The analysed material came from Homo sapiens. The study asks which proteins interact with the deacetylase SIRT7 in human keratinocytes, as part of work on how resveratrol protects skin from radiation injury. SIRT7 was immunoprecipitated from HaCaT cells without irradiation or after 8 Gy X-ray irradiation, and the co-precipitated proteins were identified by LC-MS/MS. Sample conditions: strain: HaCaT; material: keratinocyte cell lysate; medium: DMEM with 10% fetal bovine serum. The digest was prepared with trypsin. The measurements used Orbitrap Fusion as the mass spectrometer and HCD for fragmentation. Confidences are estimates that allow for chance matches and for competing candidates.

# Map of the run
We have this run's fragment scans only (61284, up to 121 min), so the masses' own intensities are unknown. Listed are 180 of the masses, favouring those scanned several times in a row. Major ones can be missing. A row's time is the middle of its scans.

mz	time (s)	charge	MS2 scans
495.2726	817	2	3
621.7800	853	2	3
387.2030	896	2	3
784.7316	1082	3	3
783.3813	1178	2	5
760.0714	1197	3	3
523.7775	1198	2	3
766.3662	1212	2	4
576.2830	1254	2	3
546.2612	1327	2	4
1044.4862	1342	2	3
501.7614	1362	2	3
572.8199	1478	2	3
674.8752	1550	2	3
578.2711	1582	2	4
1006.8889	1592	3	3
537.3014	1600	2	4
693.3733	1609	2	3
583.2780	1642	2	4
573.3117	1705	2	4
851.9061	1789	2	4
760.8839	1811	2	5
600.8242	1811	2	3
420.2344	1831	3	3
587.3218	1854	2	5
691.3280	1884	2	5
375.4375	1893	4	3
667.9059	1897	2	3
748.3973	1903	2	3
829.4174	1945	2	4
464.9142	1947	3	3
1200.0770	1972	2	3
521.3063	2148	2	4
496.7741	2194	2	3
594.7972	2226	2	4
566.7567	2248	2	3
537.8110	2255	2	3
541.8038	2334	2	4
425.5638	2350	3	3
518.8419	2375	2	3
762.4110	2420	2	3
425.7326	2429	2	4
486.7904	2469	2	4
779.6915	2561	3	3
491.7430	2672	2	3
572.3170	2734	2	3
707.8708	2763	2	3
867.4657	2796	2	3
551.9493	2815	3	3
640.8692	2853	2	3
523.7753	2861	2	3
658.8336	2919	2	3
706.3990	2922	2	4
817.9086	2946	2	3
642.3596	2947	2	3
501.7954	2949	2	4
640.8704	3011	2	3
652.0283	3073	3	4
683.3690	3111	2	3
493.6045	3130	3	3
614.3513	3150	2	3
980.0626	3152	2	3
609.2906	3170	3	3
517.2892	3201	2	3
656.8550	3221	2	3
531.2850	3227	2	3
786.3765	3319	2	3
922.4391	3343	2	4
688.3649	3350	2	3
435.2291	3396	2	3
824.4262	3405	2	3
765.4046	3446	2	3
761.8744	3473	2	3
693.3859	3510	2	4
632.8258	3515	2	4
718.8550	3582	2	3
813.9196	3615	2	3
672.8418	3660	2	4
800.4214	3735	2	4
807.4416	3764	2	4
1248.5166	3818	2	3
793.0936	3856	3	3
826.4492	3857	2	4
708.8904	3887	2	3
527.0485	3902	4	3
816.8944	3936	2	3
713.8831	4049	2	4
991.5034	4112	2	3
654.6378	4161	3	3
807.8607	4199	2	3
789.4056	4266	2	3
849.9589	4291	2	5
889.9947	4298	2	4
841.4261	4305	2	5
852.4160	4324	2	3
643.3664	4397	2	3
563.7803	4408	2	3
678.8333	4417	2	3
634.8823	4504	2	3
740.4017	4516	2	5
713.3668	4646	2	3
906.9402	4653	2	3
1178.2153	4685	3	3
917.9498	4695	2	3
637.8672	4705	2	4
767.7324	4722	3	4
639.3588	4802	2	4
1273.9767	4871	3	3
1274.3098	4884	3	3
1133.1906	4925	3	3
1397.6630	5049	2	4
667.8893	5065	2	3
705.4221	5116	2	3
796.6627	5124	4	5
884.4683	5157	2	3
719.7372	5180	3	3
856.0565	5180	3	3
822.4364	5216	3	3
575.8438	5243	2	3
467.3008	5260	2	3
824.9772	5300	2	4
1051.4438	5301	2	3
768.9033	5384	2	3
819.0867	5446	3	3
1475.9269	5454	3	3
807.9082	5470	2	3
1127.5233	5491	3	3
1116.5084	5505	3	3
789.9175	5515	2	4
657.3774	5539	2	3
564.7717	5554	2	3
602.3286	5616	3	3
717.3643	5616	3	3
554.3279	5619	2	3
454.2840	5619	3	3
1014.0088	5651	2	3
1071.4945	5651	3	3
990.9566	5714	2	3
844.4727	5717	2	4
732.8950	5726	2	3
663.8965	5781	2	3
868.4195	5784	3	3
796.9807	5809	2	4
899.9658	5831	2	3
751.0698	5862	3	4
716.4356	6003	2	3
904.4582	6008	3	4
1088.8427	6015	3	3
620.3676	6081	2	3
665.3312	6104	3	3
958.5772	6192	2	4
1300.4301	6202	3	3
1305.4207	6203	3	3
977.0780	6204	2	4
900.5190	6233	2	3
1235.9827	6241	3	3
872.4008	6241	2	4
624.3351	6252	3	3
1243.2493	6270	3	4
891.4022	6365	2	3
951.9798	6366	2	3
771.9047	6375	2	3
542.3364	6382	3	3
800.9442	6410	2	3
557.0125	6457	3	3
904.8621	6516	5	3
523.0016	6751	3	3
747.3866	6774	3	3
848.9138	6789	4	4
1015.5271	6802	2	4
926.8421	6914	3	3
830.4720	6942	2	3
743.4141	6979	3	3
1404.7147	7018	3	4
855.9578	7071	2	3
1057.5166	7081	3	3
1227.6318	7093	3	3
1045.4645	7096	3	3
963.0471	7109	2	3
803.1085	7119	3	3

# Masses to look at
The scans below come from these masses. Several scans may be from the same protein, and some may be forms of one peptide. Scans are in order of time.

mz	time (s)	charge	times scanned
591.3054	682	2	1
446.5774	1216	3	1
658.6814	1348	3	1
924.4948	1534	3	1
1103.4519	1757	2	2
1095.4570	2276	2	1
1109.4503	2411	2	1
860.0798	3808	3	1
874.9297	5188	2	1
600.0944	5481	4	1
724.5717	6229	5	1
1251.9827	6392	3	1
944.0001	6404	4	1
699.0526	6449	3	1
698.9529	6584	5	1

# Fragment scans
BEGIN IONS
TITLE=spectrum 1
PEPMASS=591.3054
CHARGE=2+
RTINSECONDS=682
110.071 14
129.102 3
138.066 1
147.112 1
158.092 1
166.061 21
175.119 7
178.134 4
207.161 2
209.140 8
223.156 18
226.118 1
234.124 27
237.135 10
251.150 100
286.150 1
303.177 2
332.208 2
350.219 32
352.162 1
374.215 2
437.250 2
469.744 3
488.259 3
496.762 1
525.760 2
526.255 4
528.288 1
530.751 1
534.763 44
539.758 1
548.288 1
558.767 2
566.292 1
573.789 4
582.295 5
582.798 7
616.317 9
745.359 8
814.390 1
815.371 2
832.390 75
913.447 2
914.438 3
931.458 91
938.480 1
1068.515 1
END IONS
ID: HLVSSSQNPGR (confidence 75%); none of these (confidence 25%)
Peak annotations: {"251.150": "b2", "931.458": "y9", "832.390": "y8", "350.219": "b3", "223.156": "a2", "110.071": "Imm-H", "745.359": "y7", "175.119": "y1", "582.798": "precursor-H2O²⁺+i", "582.295": "precursor-H2O²⁺", "914.438": "y9-NH3", "815.371": "y8-NH3", "913.447": "y9-H2O", "332.208": "b3-H2O", "437.250": "b4", "286.150": "y5²⁺", "158.092": "y1-NH3"}

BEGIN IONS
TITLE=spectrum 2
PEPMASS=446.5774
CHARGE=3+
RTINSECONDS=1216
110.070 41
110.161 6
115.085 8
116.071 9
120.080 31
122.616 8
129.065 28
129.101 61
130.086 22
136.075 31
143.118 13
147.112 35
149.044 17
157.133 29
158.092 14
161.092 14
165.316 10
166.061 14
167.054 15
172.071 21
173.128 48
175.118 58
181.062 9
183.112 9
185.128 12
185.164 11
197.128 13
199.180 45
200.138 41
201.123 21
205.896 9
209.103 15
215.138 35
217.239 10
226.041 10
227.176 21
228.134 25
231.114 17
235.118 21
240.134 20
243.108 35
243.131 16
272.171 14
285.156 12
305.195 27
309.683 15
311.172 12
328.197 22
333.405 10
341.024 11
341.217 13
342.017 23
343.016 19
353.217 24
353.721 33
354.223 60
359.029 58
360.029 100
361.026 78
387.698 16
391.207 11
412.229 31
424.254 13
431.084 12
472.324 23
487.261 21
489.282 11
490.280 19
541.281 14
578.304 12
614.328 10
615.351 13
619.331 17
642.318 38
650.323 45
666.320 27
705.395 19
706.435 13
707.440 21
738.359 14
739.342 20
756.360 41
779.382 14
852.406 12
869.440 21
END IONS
ID: AGNILLNTEGHAK (confidence 99%)
Peak annotations: {"129.101": "y1-H2O", "200.138": "y2-H2O", "110.070": "Imm-H", "756.360": "y7", "642.318": "y6", "147.112": "y1", "243.108": "b3", "412.229": "y4", "129.065": "b2", "130.086": "y1-NH3", "869.440": "y8", "201.123": "y2-NH3"}

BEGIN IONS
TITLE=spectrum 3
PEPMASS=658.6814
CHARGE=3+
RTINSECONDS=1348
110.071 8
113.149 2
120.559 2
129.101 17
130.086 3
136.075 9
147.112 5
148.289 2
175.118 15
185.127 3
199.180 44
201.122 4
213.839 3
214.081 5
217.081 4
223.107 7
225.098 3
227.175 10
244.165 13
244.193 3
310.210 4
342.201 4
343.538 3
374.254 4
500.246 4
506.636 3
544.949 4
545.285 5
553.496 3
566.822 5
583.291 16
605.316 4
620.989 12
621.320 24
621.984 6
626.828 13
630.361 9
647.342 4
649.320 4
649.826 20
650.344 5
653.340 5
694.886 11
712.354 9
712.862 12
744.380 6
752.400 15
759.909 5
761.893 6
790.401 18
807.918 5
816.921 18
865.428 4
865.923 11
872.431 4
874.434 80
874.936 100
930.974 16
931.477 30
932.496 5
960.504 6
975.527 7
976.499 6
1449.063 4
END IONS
ID: LLDEDEKRPFVEEAKR (confidence 99%)
Peak annotations: {"874.936": "y14²⁺+i", "874.434": "y14²⁺", "199.180": "a2", "931.477": "y15²⁺+i", "621.320": "y15³⁺+i", "816.921": "y13²⁺", "583.291": "y14³⁺", "930.974": "y15²⁺", "175.118": "y1", "752.400": "y12²⁺", "620.989": "y15³⁺", "865.923": "y14-NH3²⁺", "694.886": "y11²⁺", "227.175": "b2", "630.361": "y10²⁺", "975.527": "y8", "545.285": "y13³⁺+i", "807.918": "y13-H2O²⁺", "865.428": "y14-H2O²⁺", "374.254": "y3", "544.949": "y13³⁺", "342.201": "b3"}

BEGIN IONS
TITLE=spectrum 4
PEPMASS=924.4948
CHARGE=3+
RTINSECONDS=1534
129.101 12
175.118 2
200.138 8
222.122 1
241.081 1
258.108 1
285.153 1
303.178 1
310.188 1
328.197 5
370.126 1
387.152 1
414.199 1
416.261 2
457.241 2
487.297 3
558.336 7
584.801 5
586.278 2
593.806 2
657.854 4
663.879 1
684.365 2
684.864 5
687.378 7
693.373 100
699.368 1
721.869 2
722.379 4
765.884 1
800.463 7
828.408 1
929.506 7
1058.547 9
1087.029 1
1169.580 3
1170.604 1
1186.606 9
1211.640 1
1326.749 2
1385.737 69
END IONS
ID: KAGALLM[+15.9949]DLETPEEMQARSLGRPIK with an M+1 precursor (confidence 35%); none of these (confidence 65%)
Peak annotations: {"1385.737": "precursor²⁺", "129.101": "y1-H2O", "1058.547": "b10", "200.138": "b2", "929.506": "b9", "684.864": "y12-NH3²⁺", "328.197": "b4", "684.365": "b7-NH3", "310.188": "b4-H2O"}

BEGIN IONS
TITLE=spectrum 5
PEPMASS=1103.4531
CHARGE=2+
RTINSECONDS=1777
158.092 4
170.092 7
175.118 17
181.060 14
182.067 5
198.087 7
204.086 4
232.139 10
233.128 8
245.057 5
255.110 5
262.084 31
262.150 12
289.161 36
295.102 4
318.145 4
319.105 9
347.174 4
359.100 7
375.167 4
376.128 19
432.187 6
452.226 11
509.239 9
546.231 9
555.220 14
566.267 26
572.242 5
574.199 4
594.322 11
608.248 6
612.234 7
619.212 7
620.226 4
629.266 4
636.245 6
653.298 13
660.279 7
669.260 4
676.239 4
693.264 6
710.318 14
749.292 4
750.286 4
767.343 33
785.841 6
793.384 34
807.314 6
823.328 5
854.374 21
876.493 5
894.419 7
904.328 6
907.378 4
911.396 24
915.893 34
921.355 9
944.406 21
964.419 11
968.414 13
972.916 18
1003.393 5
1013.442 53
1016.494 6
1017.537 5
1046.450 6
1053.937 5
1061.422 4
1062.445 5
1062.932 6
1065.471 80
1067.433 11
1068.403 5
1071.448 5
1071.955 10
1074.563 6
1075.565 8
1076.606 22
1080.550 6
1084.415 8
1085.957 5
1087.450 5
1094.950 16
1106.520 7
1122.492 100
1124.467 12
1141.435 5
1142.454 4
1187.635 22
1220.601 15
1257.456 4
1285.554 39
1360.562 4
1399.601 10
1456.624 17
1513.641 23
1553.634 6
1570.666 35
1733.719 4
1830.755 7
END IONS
ID: NM[+15.9949]GGPYGGGNYGPGGSGGSGGYGGR (confidence 99%)
Peak annotations: {"1122.492": "y14", "1065.471": "y13", "1285.554": "y15", "289.161": "y3", "1570.666": "y19", "915.893": "y21²⁺", "767.343": "y9", "262.084": "b2", "566.267": "y6", "911.396": "y11", "1513.641": "y18", "944.406": "y22²⁺", "854.374": "y10", "376.128": "b4", "972.916": "y23²⁺", "1456.624": "y17", "175.118": "y1", "1094.950": "precursor-NH3²⁺", "710.318": "y8", "653.298": "y7", "968.414": "y12", "452.226": "y4", "232.139": "y2", "1071.955": "precursor-CH4SO²⁺+i", "1399.601": "y16", "509.239": "y5", "921.355": "b10", "546.231": "internal-PYGGGN", "319.105": "b3", "1084.415": "b11", "619.212": "b6-NH3", "359.100": "b4-NH3", "1830.755": "y21", "198.087": "b2-CH4SO", "785.841": "y19²⁺", "693.264": "b7", "904.328": "b10-NH3", "807.314": "b9", "432.187": "internal-NYGP", "608.248": "a6", "636.245": "b6", "572.242": "b6-CH4SO", "1071.448": "precursor-CH4SO²⁺", "1141.435": "b12", "255.110": "b3-CH4SO", "245.057": "b2-NH3", "375.167": "internal-GGPY", "158.092": "y1-NH3", "907.378": "y21-NH3²⁺", "1733.719": "y20", "750.286": "b8", "629.266": "b7-CH4SO", "676.239": "b7-NH3", "318.145": "internal-GPY"}

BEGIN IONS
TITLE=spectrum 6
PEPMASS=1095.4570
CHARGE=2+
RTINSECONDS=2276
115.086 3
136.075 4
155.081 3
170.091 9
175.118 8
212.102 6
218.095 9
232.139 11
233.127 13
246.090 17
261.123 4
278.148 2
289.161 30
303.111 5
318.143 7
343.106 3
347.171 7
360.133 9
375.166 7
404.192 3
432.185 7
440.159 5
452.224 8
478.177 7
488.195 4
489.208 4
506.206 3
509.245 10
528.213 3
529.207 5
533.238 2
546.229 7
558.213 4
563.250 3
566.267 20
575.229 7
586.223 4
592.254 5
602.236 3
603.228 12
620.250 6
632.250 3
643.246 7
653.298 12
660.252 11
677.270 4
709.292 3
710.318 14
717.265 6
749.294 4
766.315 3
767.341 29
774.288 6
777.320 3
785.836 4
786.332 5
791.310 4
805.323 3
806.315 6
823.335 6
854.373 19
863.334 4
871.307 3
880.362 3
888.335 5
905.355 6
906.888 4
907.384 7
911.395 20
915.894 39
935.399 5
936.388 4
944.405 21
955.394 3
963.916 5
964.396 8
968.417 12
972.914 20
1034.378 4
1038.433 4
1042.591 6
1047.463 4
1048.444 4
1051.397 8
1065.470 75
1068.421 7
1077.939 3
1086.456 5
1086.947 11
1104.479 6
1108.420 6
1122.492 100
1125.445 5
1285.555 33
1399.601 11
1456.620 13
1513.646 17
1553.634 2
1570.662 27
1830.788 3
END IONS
Relative to scan 5, the neutral mass is about 15.99 Da lighter. Shared peaks include that scan's y17, y18, y19, y19²⁺, y21, y21²⁺, y22²⁺ and y23²⁺. Moved by the same mass: that scan's b2 to 246.090, b3 to 303.111, b4 to 360.133, b6 to 620.250, b7 to 677.270.
ID: NMGGPYGGGNYGPGGSGGSGGYGGR (confidence 99%)
Peak annotations: {"1122.492": "y14", "1065.470": "y13", "915.894": "y21²⁺", "1285.555": "y15", "289.161": "y3", "767.341": "y9", "1570.662": "y19", "944.405": "y22²⁺", "911.395": "y11", "972.914": "y23²⁺", "566.267": "y6", "854.373": "y10", "246.090": "b2", "1513.646": "y18", "710.318": "y8", "1456.620": "y17", "233.127": "internal-PY-CO", "603.228": "b6-NH3", "653.298": "y7", "968.417": "y12", "1399.601": "y16", "232.139": "y2", "1086.947": "precursor-NH3²⁺", "509.245": "y5", "218.095": "a2", "360.133": "b4", "175.118": "y1", "964.396": "y23-NH3²⁺", "452.224": "y4", "1051.397": "b11-NH3", "375.166": "internal-GGPY", "1068.421": "b11", "318.143": "internal-GPY", "907.384": "y21-NH3²⁺", "546.229": "internal-PYGGGN", "432.185": "internal-NYGP", "620.250": "b6", "717.265": "b8-NH3", "1108.420": "b12-NH3", "1104.479": "y14-H2O", "212.102": "internal-GGP", "905.355": "b10", "774.288": "b9-NH3", "592.254": "a6", "935.399": "y22-H2O²⁺", "1086.456": "precursor-H2O²⁺", "303.111": "b3", "888.335": "b10-NH3", "786.332": "y19²⁺+i", "1125.445": "b12", "440.159": "b5-NH3", "963.916": "y23-H2O²⁺", "1038.433": "y24²⁺", "677.270": "b7", "1048.444": "y13-NH3", "136.075": "Imm-Y", "791.310": "b9", "906.888": "y21-H2O²⁺", "1047.463": "y13-H2O", "785.836": "y19²⁺", "261.123": "internal-PY", "777.320": "y19-NH3²⁺", "602.236": "b6-H2O", "343.106": "b4-NH3", "155.081": "internal-GP", "1830.788": "y21", "533.238": "y13²⁺", "1553.634": "y19-NH3"}

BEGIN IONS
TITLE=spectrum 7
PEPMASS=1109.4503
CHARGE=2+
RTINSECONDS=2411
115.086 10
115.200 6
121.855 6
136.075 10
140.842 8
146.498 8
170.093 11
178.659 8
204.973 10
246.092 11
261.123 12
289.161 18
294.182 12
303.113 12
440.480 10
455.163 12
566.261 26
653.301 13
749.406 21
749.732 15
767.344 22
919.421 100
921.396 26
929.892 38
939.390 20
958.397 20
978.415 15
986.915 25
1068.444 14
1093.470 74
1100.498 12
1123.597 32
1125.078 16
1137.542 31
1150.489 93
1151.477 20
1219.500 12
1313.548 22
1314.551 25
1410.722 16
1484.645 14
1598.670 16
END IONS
Relative to scan 6, the neutral mass is about 27.99 Da heavier. Shared peaks include that scan's b2, b3, y3, y6, y7 and y9. Moved by the same mass: that scan's y11 to 939.390, y13 to 1093.470, y14 to 1150.489, y15 to 1313.548, y19 to 1598.670.
ID: NMGGPYGGGNYGPGGS[+27.9949]GGSGGYGGR (confidence 85%); none of these (confidence 15%)
Peak annotations: {"1150.489": "y14", "1093.470": "y13", "929.892": "y21²⁺", "921.396": "y11-H2O", "566.261": "y6", "986.915": "y23²⁺", "1314.551": "y15+i", "767.344": "y9", "1313.548": "y15", "939.390": "y11", "958.397": "y22²⁺", "289.161": "y3", "1598.670": "y19", "978.415": "y12-H2O", "653.301": "y7", "303.113": "b3", "261.123": "internal-PY", "246.092": "b2", "136.075": "Imm-Y"}

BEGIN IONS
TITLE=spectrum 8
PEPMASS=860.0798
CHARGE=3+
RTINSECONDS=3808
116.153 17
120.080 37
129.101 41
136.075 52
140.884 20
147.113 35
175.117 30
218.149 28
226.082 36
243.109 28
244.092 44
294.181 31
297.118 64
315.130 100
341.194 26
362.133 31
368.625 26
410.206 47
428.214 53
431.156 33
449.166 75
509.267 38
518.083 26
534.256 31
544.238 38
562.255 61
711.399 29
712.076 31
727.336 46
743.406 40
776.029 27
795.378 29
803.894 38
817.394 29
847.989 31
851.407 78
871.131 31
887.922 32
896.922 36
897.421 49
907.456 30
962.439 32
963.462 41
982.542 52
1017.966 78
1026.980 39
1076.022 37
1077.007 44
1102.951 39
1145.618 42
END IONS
ID: ENALVQMADGNQAQLAMSHLN[+0.9840]GHK (confidence 60%); ENALVQMADGN[+0.9840]QAQLAMSHLNGHK (confidence 15%); none of these (confidence 25%)
The site of the modification is ambiguous.
Peak annotations under the best match: {"315.130": "b3", "1017.966": "y19-NH3²⁺", "297.118": "b3-H2O", "428.214": "b4", "897.421": "y17²⁺+i", "410.206": "b4-H2O", "244.092": "b2", "129.101": "y1-H2O", "803.894": "y15²⁺", "509.267": "b5-H2O", "1076.022": "y20²⁺", "226.082": "b2-H2O", "896.922": "y17²⁺", "147.113": "y1", "887.922": "y17-H2O²⁺", "962.439": "y18²⁺", "795.378": "y15-NH3²⁺", "341.194": "y3"}

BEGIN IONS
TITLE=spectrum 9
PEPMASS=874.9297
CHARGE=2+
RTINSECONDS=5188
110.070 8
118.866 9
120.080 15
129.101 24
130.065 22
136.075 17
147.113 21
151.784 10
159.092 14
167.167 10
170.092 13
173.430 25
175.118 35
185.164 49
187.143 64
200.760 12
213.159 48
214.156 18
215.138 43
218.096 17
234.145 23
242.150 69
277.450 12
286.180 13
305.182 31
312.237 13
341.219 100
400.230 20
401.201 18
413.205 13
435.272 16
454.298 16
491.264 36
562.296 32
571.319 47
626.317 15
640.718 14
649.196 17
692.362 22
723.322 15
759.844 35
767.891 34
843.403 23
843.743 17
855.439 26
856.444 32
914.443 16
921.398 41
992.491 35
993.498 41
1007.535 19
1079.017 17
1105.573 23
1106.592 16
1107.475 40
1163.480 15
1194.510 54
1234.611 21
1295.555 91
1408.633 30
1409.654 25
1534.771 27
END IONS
ID: VLQLTSWDEDAWASK (confidence 99%)
Peak annotations: {"341.219": "b3", "1295.555": "y11", "1194.510": "y10", "185.164": "a2", "213.159": "b2", "921.398": "y8", "1107.475": "y9", "491.264": "y4", "759.844": "y13-H2O²⁺", "562.296": "y5", "305.182": "y3", "1408.633": "y12", "129.101": "y1-H2O", "234.145": "y2", "147.113": "y1", "454.298": "b4", "159.092": "Imm-W"}
Probable second peptide in the scan: TIADLELHYQEFIR, charge 2, m/z 874.45; its peaks: y1 175.118, b2 215.138, b4 401.201, y3 435.272, y6 855.439, y7 992.491, y8 1105.573

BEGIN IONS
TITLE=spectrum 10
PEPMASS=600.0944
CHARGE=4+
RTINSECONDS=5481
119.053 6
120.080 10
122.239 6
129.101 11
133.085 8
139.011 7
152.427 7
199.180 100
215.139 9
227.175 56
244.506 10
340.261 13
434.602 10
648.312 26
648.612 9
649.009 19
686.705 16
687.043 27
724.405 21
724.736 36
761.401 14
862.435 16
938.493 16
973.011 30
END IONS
ID: LLLLAGVDRLDKDLTIGQMQGK (confidence 90%)
Peak annotations: {"199.180": "a2", "227.175": "b2", "724.736": "y20³⁺+i", "973.011": "y18²⁺", "687.043": "y19³⁺+i", "648.312": "y6", "724.405": "y20³⁺", "649.009": "y18³⁺", "862.435": "y8", "686.705": "y19³⁺", "761.401": "y7", "340.261": "b3", "129.101": "y1-H2O", "215.139": "internal-LT"}

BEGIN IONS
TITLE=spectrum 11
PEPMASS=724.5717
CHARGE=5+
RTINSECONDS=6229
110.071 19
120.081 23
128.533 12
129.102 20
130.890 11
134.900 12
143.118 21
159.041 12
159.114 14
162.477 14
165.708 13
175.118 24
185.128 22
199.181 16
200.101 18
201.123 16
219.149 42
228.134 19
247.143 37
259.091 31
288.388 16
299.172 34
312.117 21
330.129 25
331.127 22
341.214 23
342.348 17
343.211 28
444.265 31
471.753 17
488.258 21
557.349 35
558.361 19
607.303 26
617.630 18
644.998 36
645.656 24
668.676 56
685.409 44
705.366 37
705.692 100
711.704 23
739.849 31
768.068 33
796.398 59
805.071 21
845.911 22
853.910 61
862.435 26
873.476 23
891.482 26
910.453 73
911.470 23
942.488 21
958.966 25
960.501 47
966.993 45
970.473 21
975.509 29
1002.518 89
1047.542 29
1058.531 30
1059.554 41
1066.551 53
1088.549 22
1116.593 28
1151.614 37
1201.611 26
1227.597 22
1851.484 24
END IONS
ID: KMALIQMGSVEEAVQALIDLHNHDLGENHHLR (confidence 99%)
Peak annotations: {"1002.518": "y17²⁺", "910.453": "y15²⁺", "853.910": "y14²⁺", "796.398": "y13²⁺", "668.676": "y17³⁺", "1066.551": "y18²⁺", "960.501": "b9", "966.993": "y16²⁺", "685.409": "b6", "1059.554": "b10", "1151.614": "y20²⁺", "644.998": "y16³⁺", "557.349": "b5", "299.172": "internal-AVQ", "768.068": "y20³⁺", "444.265": "b4", "739.849": "y12²⁺", "259.091": "internal-EE", "975.509": "y8", "343.211": "b6²⁺", "862.435": "y7", "607.303": "y15³⁺", "891.482": "b17-H2O²⁺", "330.129": "internal-EEA", "175.118": "y1", "873.476": "b8", "185.128": "internal-AL", "1227.597": "y10", "488.258": "y8²⁺", "312.117": "internal-EEA-H2O", "942.488": "b9-H2O", "110.071": "Imm-H", "228.134": "internal-VQ", "200.101": "internal-QA", "471.753": "b9-H2O²⁺"}

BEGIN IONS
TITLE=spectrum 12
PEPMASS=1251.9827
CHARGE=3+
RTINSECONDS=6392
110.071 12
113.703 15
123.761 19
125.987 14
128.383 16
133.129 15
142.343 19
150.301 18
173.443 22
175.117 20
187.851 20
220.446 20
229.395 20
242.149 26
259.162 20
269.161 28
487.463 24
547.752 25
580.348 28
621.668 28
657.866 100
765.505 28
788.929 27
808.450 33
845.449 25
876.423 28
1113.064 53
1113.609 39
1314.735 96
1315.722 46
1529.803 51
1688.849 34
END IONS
ID: LQGELLPTYTHYLPPGSPTPYNPPLAGAPMPLTHL (confidence 60%); none of these (confidence 40%)
Peak annotations: {"657.866": "y13²⁺", "1314.735": "y13", "1113.064": "y22²⁺", "1529.803": "b13", "1688.849": "y16", "808.450": "y7", "580.348": "y5", "269.161": "y2", "242.149": "b2", "110.071": "Imm-H"}

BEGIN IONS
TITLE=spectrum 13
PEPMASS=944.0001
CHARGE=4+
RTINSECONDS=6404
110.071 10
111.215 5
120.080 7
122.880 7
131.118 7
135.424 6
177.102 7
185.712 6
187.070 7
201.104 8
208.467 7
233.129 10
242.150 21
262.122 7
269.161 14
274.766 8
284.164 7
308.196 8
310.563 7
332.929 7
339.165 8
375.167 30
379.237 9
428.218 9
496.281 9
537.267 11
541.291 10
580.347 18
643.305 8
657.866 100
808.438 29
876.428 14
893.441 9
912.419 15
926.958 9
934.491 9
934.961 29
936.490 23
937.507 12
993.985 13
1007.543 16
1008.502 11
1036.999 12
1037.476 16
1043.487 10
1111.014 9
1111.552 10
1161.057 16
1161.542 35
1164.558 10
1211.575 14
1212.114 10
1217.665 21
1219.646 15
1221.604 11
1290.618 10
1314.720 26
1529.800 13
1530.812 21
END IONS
ID: LQGELLPTYTHYLPP[+15.9949]GSPTPYNPPLAGAPMPLTHL with an M+3 precursor (confidence 65%); LQGELLPTYTHYLPPGSP[+15.9949]TPYNPPLAGAPMPLTHL with an M+3 precursor (confidence 10%); LQGELLPTYTHYLPPGSPTP[+15.9949]YNPPLAGAPMPLTHL with an M+3 precursor (confidence 10%); none of these (confidence 15%)
The site of the modification is ambiguous.
Peak annotations under the best match: {"657.866": "y13²⁺", "375.167": "internal-PYN", "808.438": "y7", "1314.720": "y13", "936.490": "y9", "1217.665": "y12", "1530.812": "b13+i", "242.150": "b2", "580.347": "y5", "1007.543": "y10", "269.161": "y2", "1529.800": "b13", "110.071": "Imm-H", "541.291": "b5", "379.237": "internal-PPLA", "428.218": "b4", "308.196": "internal-PPL"}

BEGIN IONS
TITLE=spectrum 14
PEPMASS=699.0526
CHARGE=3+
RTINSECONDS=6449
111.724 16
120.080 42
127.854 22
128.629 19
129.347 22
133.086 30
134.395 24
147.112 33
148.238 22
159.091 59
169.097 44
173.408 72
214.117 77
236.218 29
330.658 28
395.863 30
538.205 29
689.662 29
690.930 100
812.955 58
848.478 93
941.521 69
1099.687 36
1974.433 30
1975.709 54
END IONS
ID: VNWAEDPALKEIVLQLEK (confidence 90%)
Peak annotations: {"690.930": "y12²⁺", "848.478": "y15²⁺", "214.117": "b2", "941.521": "y16²⁺", "159.091": "Imm-W", "812.955": "y14²⁺", "169.097": "internal-PA", "1099.687": "y9", "147.112": "y1"}

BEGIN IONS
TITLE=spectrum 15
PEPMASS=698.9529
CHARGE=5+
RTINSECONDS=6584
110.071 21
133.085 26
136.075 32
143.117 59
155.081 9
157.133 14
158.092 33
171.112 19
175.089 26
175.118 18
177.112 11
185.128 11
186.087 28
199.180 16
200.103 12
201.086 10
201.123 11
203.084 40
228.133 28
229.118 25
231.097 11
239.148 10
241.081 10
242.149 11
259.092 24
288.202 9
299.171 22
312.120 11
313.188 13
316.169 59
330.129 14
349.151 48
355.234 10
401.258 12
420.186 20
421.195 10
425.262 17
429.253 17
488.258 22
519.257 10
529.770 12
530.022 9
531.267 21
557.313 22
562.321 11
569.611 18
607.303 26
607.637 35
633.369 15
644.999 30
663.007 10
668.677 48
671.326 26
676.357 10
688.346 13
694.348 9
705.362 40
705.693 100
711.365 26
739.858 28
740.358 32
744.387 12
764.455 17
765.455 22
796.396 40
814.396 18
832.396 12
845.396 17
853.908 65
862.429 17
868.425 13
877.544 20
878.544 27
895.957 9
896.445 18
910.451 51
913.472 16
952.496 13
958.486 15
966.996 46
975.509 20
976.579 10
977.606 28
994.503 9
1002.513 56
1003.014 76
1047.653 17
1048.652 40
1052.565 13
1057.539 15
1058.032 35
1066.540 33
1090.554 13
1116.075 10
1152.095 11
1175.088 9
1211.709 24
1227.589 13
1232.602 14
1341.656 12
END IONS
Compared with scan 11, the neutral mass is about 128.09 Da lighter. Recurring here: scan 11's y14²⁺, y15²⁺, y15³⁺, y16²⁺, y16³⁺, y17²⁺, y17³⁺ and y18²⁺. Shifted by that mass: scan 11's b4 to 316.169 (b3 here), b5 to 429.253 (b4 here), b6 to 557.313 (b5 here), b9 to 832.396 (b8 here).
ID: MALIQMGSVEEAVQALIDLHNHDLGENHHLR (confidence 99%)
Peak annotations: {"1003.014": "y17²⁺+i", "853.908": "y14²⁺", "316.169": "b3", "143.117": "internal-AV-CO", "1002.513": "y17²⁺", "910.451": "y15²⁺", "668.677": "y17³⁺", "966.996": "y16²⁺", "796.396": "y13²⁺", "203.084": "b2", "1058.032": "y18-NH3²⁺", "607.637": "y15³⁺+i", "1066.540": "y18²⁺", "158.092": "y1-NH3", "740.358": "y12²⁺+i", "644.999": "y16³⁺", "228.133": "internal-VQ", "739.858": "y12²⁺", "175.089": "a2", "607.303": "y15³⁺", "711.365": "y18³⁺", "671.326": "y11²⁺", "229.118": "internal-VE", "259.092": "internal-EE", "488.258": "y8²⁺", "557.313": "b5", "299.171": "internal-AVQ", "531.267": "y13³⁺", "110.071": "Imm-H", "975.509": "y8", "171.112": "internal-AV", "569.611": "y14³⁺", "175.118": "y1", "814.396": "b8-H2O", "429.253": "b4", "862.429": "y7", "425.262": "y3", "845.396": "y7-NH3", "913.472": "b9-H2O", "958.486": "y8-NH3", "1057.539": "y18-H2O²⁺", "330.129": "internal-EEA", "157.133": "internal-AL-CO", "688.346": "b6", "1227.589": "y10", "1090.554": "y9", "313.188": "internal-QAL", "744.387": "y19³⁺", "832.396": "b8", "401.258": "a4", "1341.656": "y11", "200.103": "internal-QA", "201.123": "internal-VE-CO", "242.149": "internal-IQ", "562.321": "y4", "312.120": "internal-EEA-H2O", "231.097": "internal-EE-CO", "185.128": "internal-AL", "676.357": "y5", "201.086": "internal-EA", "241.081": "internal-EE-H2O", "355.234": "internal-LIQ", "1116.075": "y19²⁺", "288.202": "y2"}

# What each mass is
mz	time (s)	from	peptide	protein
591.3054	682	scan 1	HLVSSSQNPGR (uncertain)	-
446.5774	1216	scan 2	AGNILLNTEGHAK	STK3 (or a close relative)
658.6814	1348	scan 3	LLDEDEKRPFVEEAKR	SOX15
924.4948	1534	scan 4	KAGALLM[+15.9949]DLETPEEMQARSLGRPIK with an M+1 precursor (only a guess)	-
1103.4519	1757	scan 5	NM[+15.9949]GGPYGGGNYGPGGSGGSGGYGGR	HNRNPA2B1
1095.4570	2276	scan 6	NMGGPYGGGNYGPGGSGGSGGYGGR	HNRNPA2B1
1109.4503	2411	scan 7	NMGGPYGGGNYGPGGS[+27.9949]GGSGGYGGR	HNRNPA2B1
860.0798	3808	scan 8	ENALVQMADGNQAQLAMSHLN[+0.9840]GHK (uncertain)	PTBP1, if the peptide is right
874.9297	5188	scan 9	VLQLTSWDEDAWASK	VCL
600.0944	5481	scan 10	LLLLAGVDRLDKDLTIGQMQGK	PPME1
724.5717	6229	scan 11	KMALIQMGSVEEAVQALIDLHNHDLGENHHLR	PTBP1
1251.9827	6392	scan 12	LQGELLPTYTHYLPPGSPTPYNPPLAGAPMPLTHL (uncertain)	SOX15, if the peptide is right
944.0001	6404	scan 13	LQGELLPTYTHYLPP[+15.9949]GSPTPYNPPLAGAPMPLTHL with an M+3 precursor (site uncertain)	SOX15
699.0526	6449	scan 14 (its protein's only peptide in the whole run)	VNWAEDPALKEIVLQLEK	CENPH (rests on one peptide)
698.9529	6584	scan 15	MALIQMGSVEEAVQALIDLHNHDLGENHHLR	PTBP1

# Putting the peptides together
- Scans 3 and 13: 2 peptides of Transcription factor SOX-15 (SOX15, O60248). These scans cover residues 89-104 and 199-233 of its 233 residues. Scan 12 may belong here too.
- Scans 11 and 15: 2 peptides of Polypyrimidine tract-binding protein 1 (PTBP1, P26599). These scans cover residues 518-549 of its 557 residues. Scan 8 may belong here too.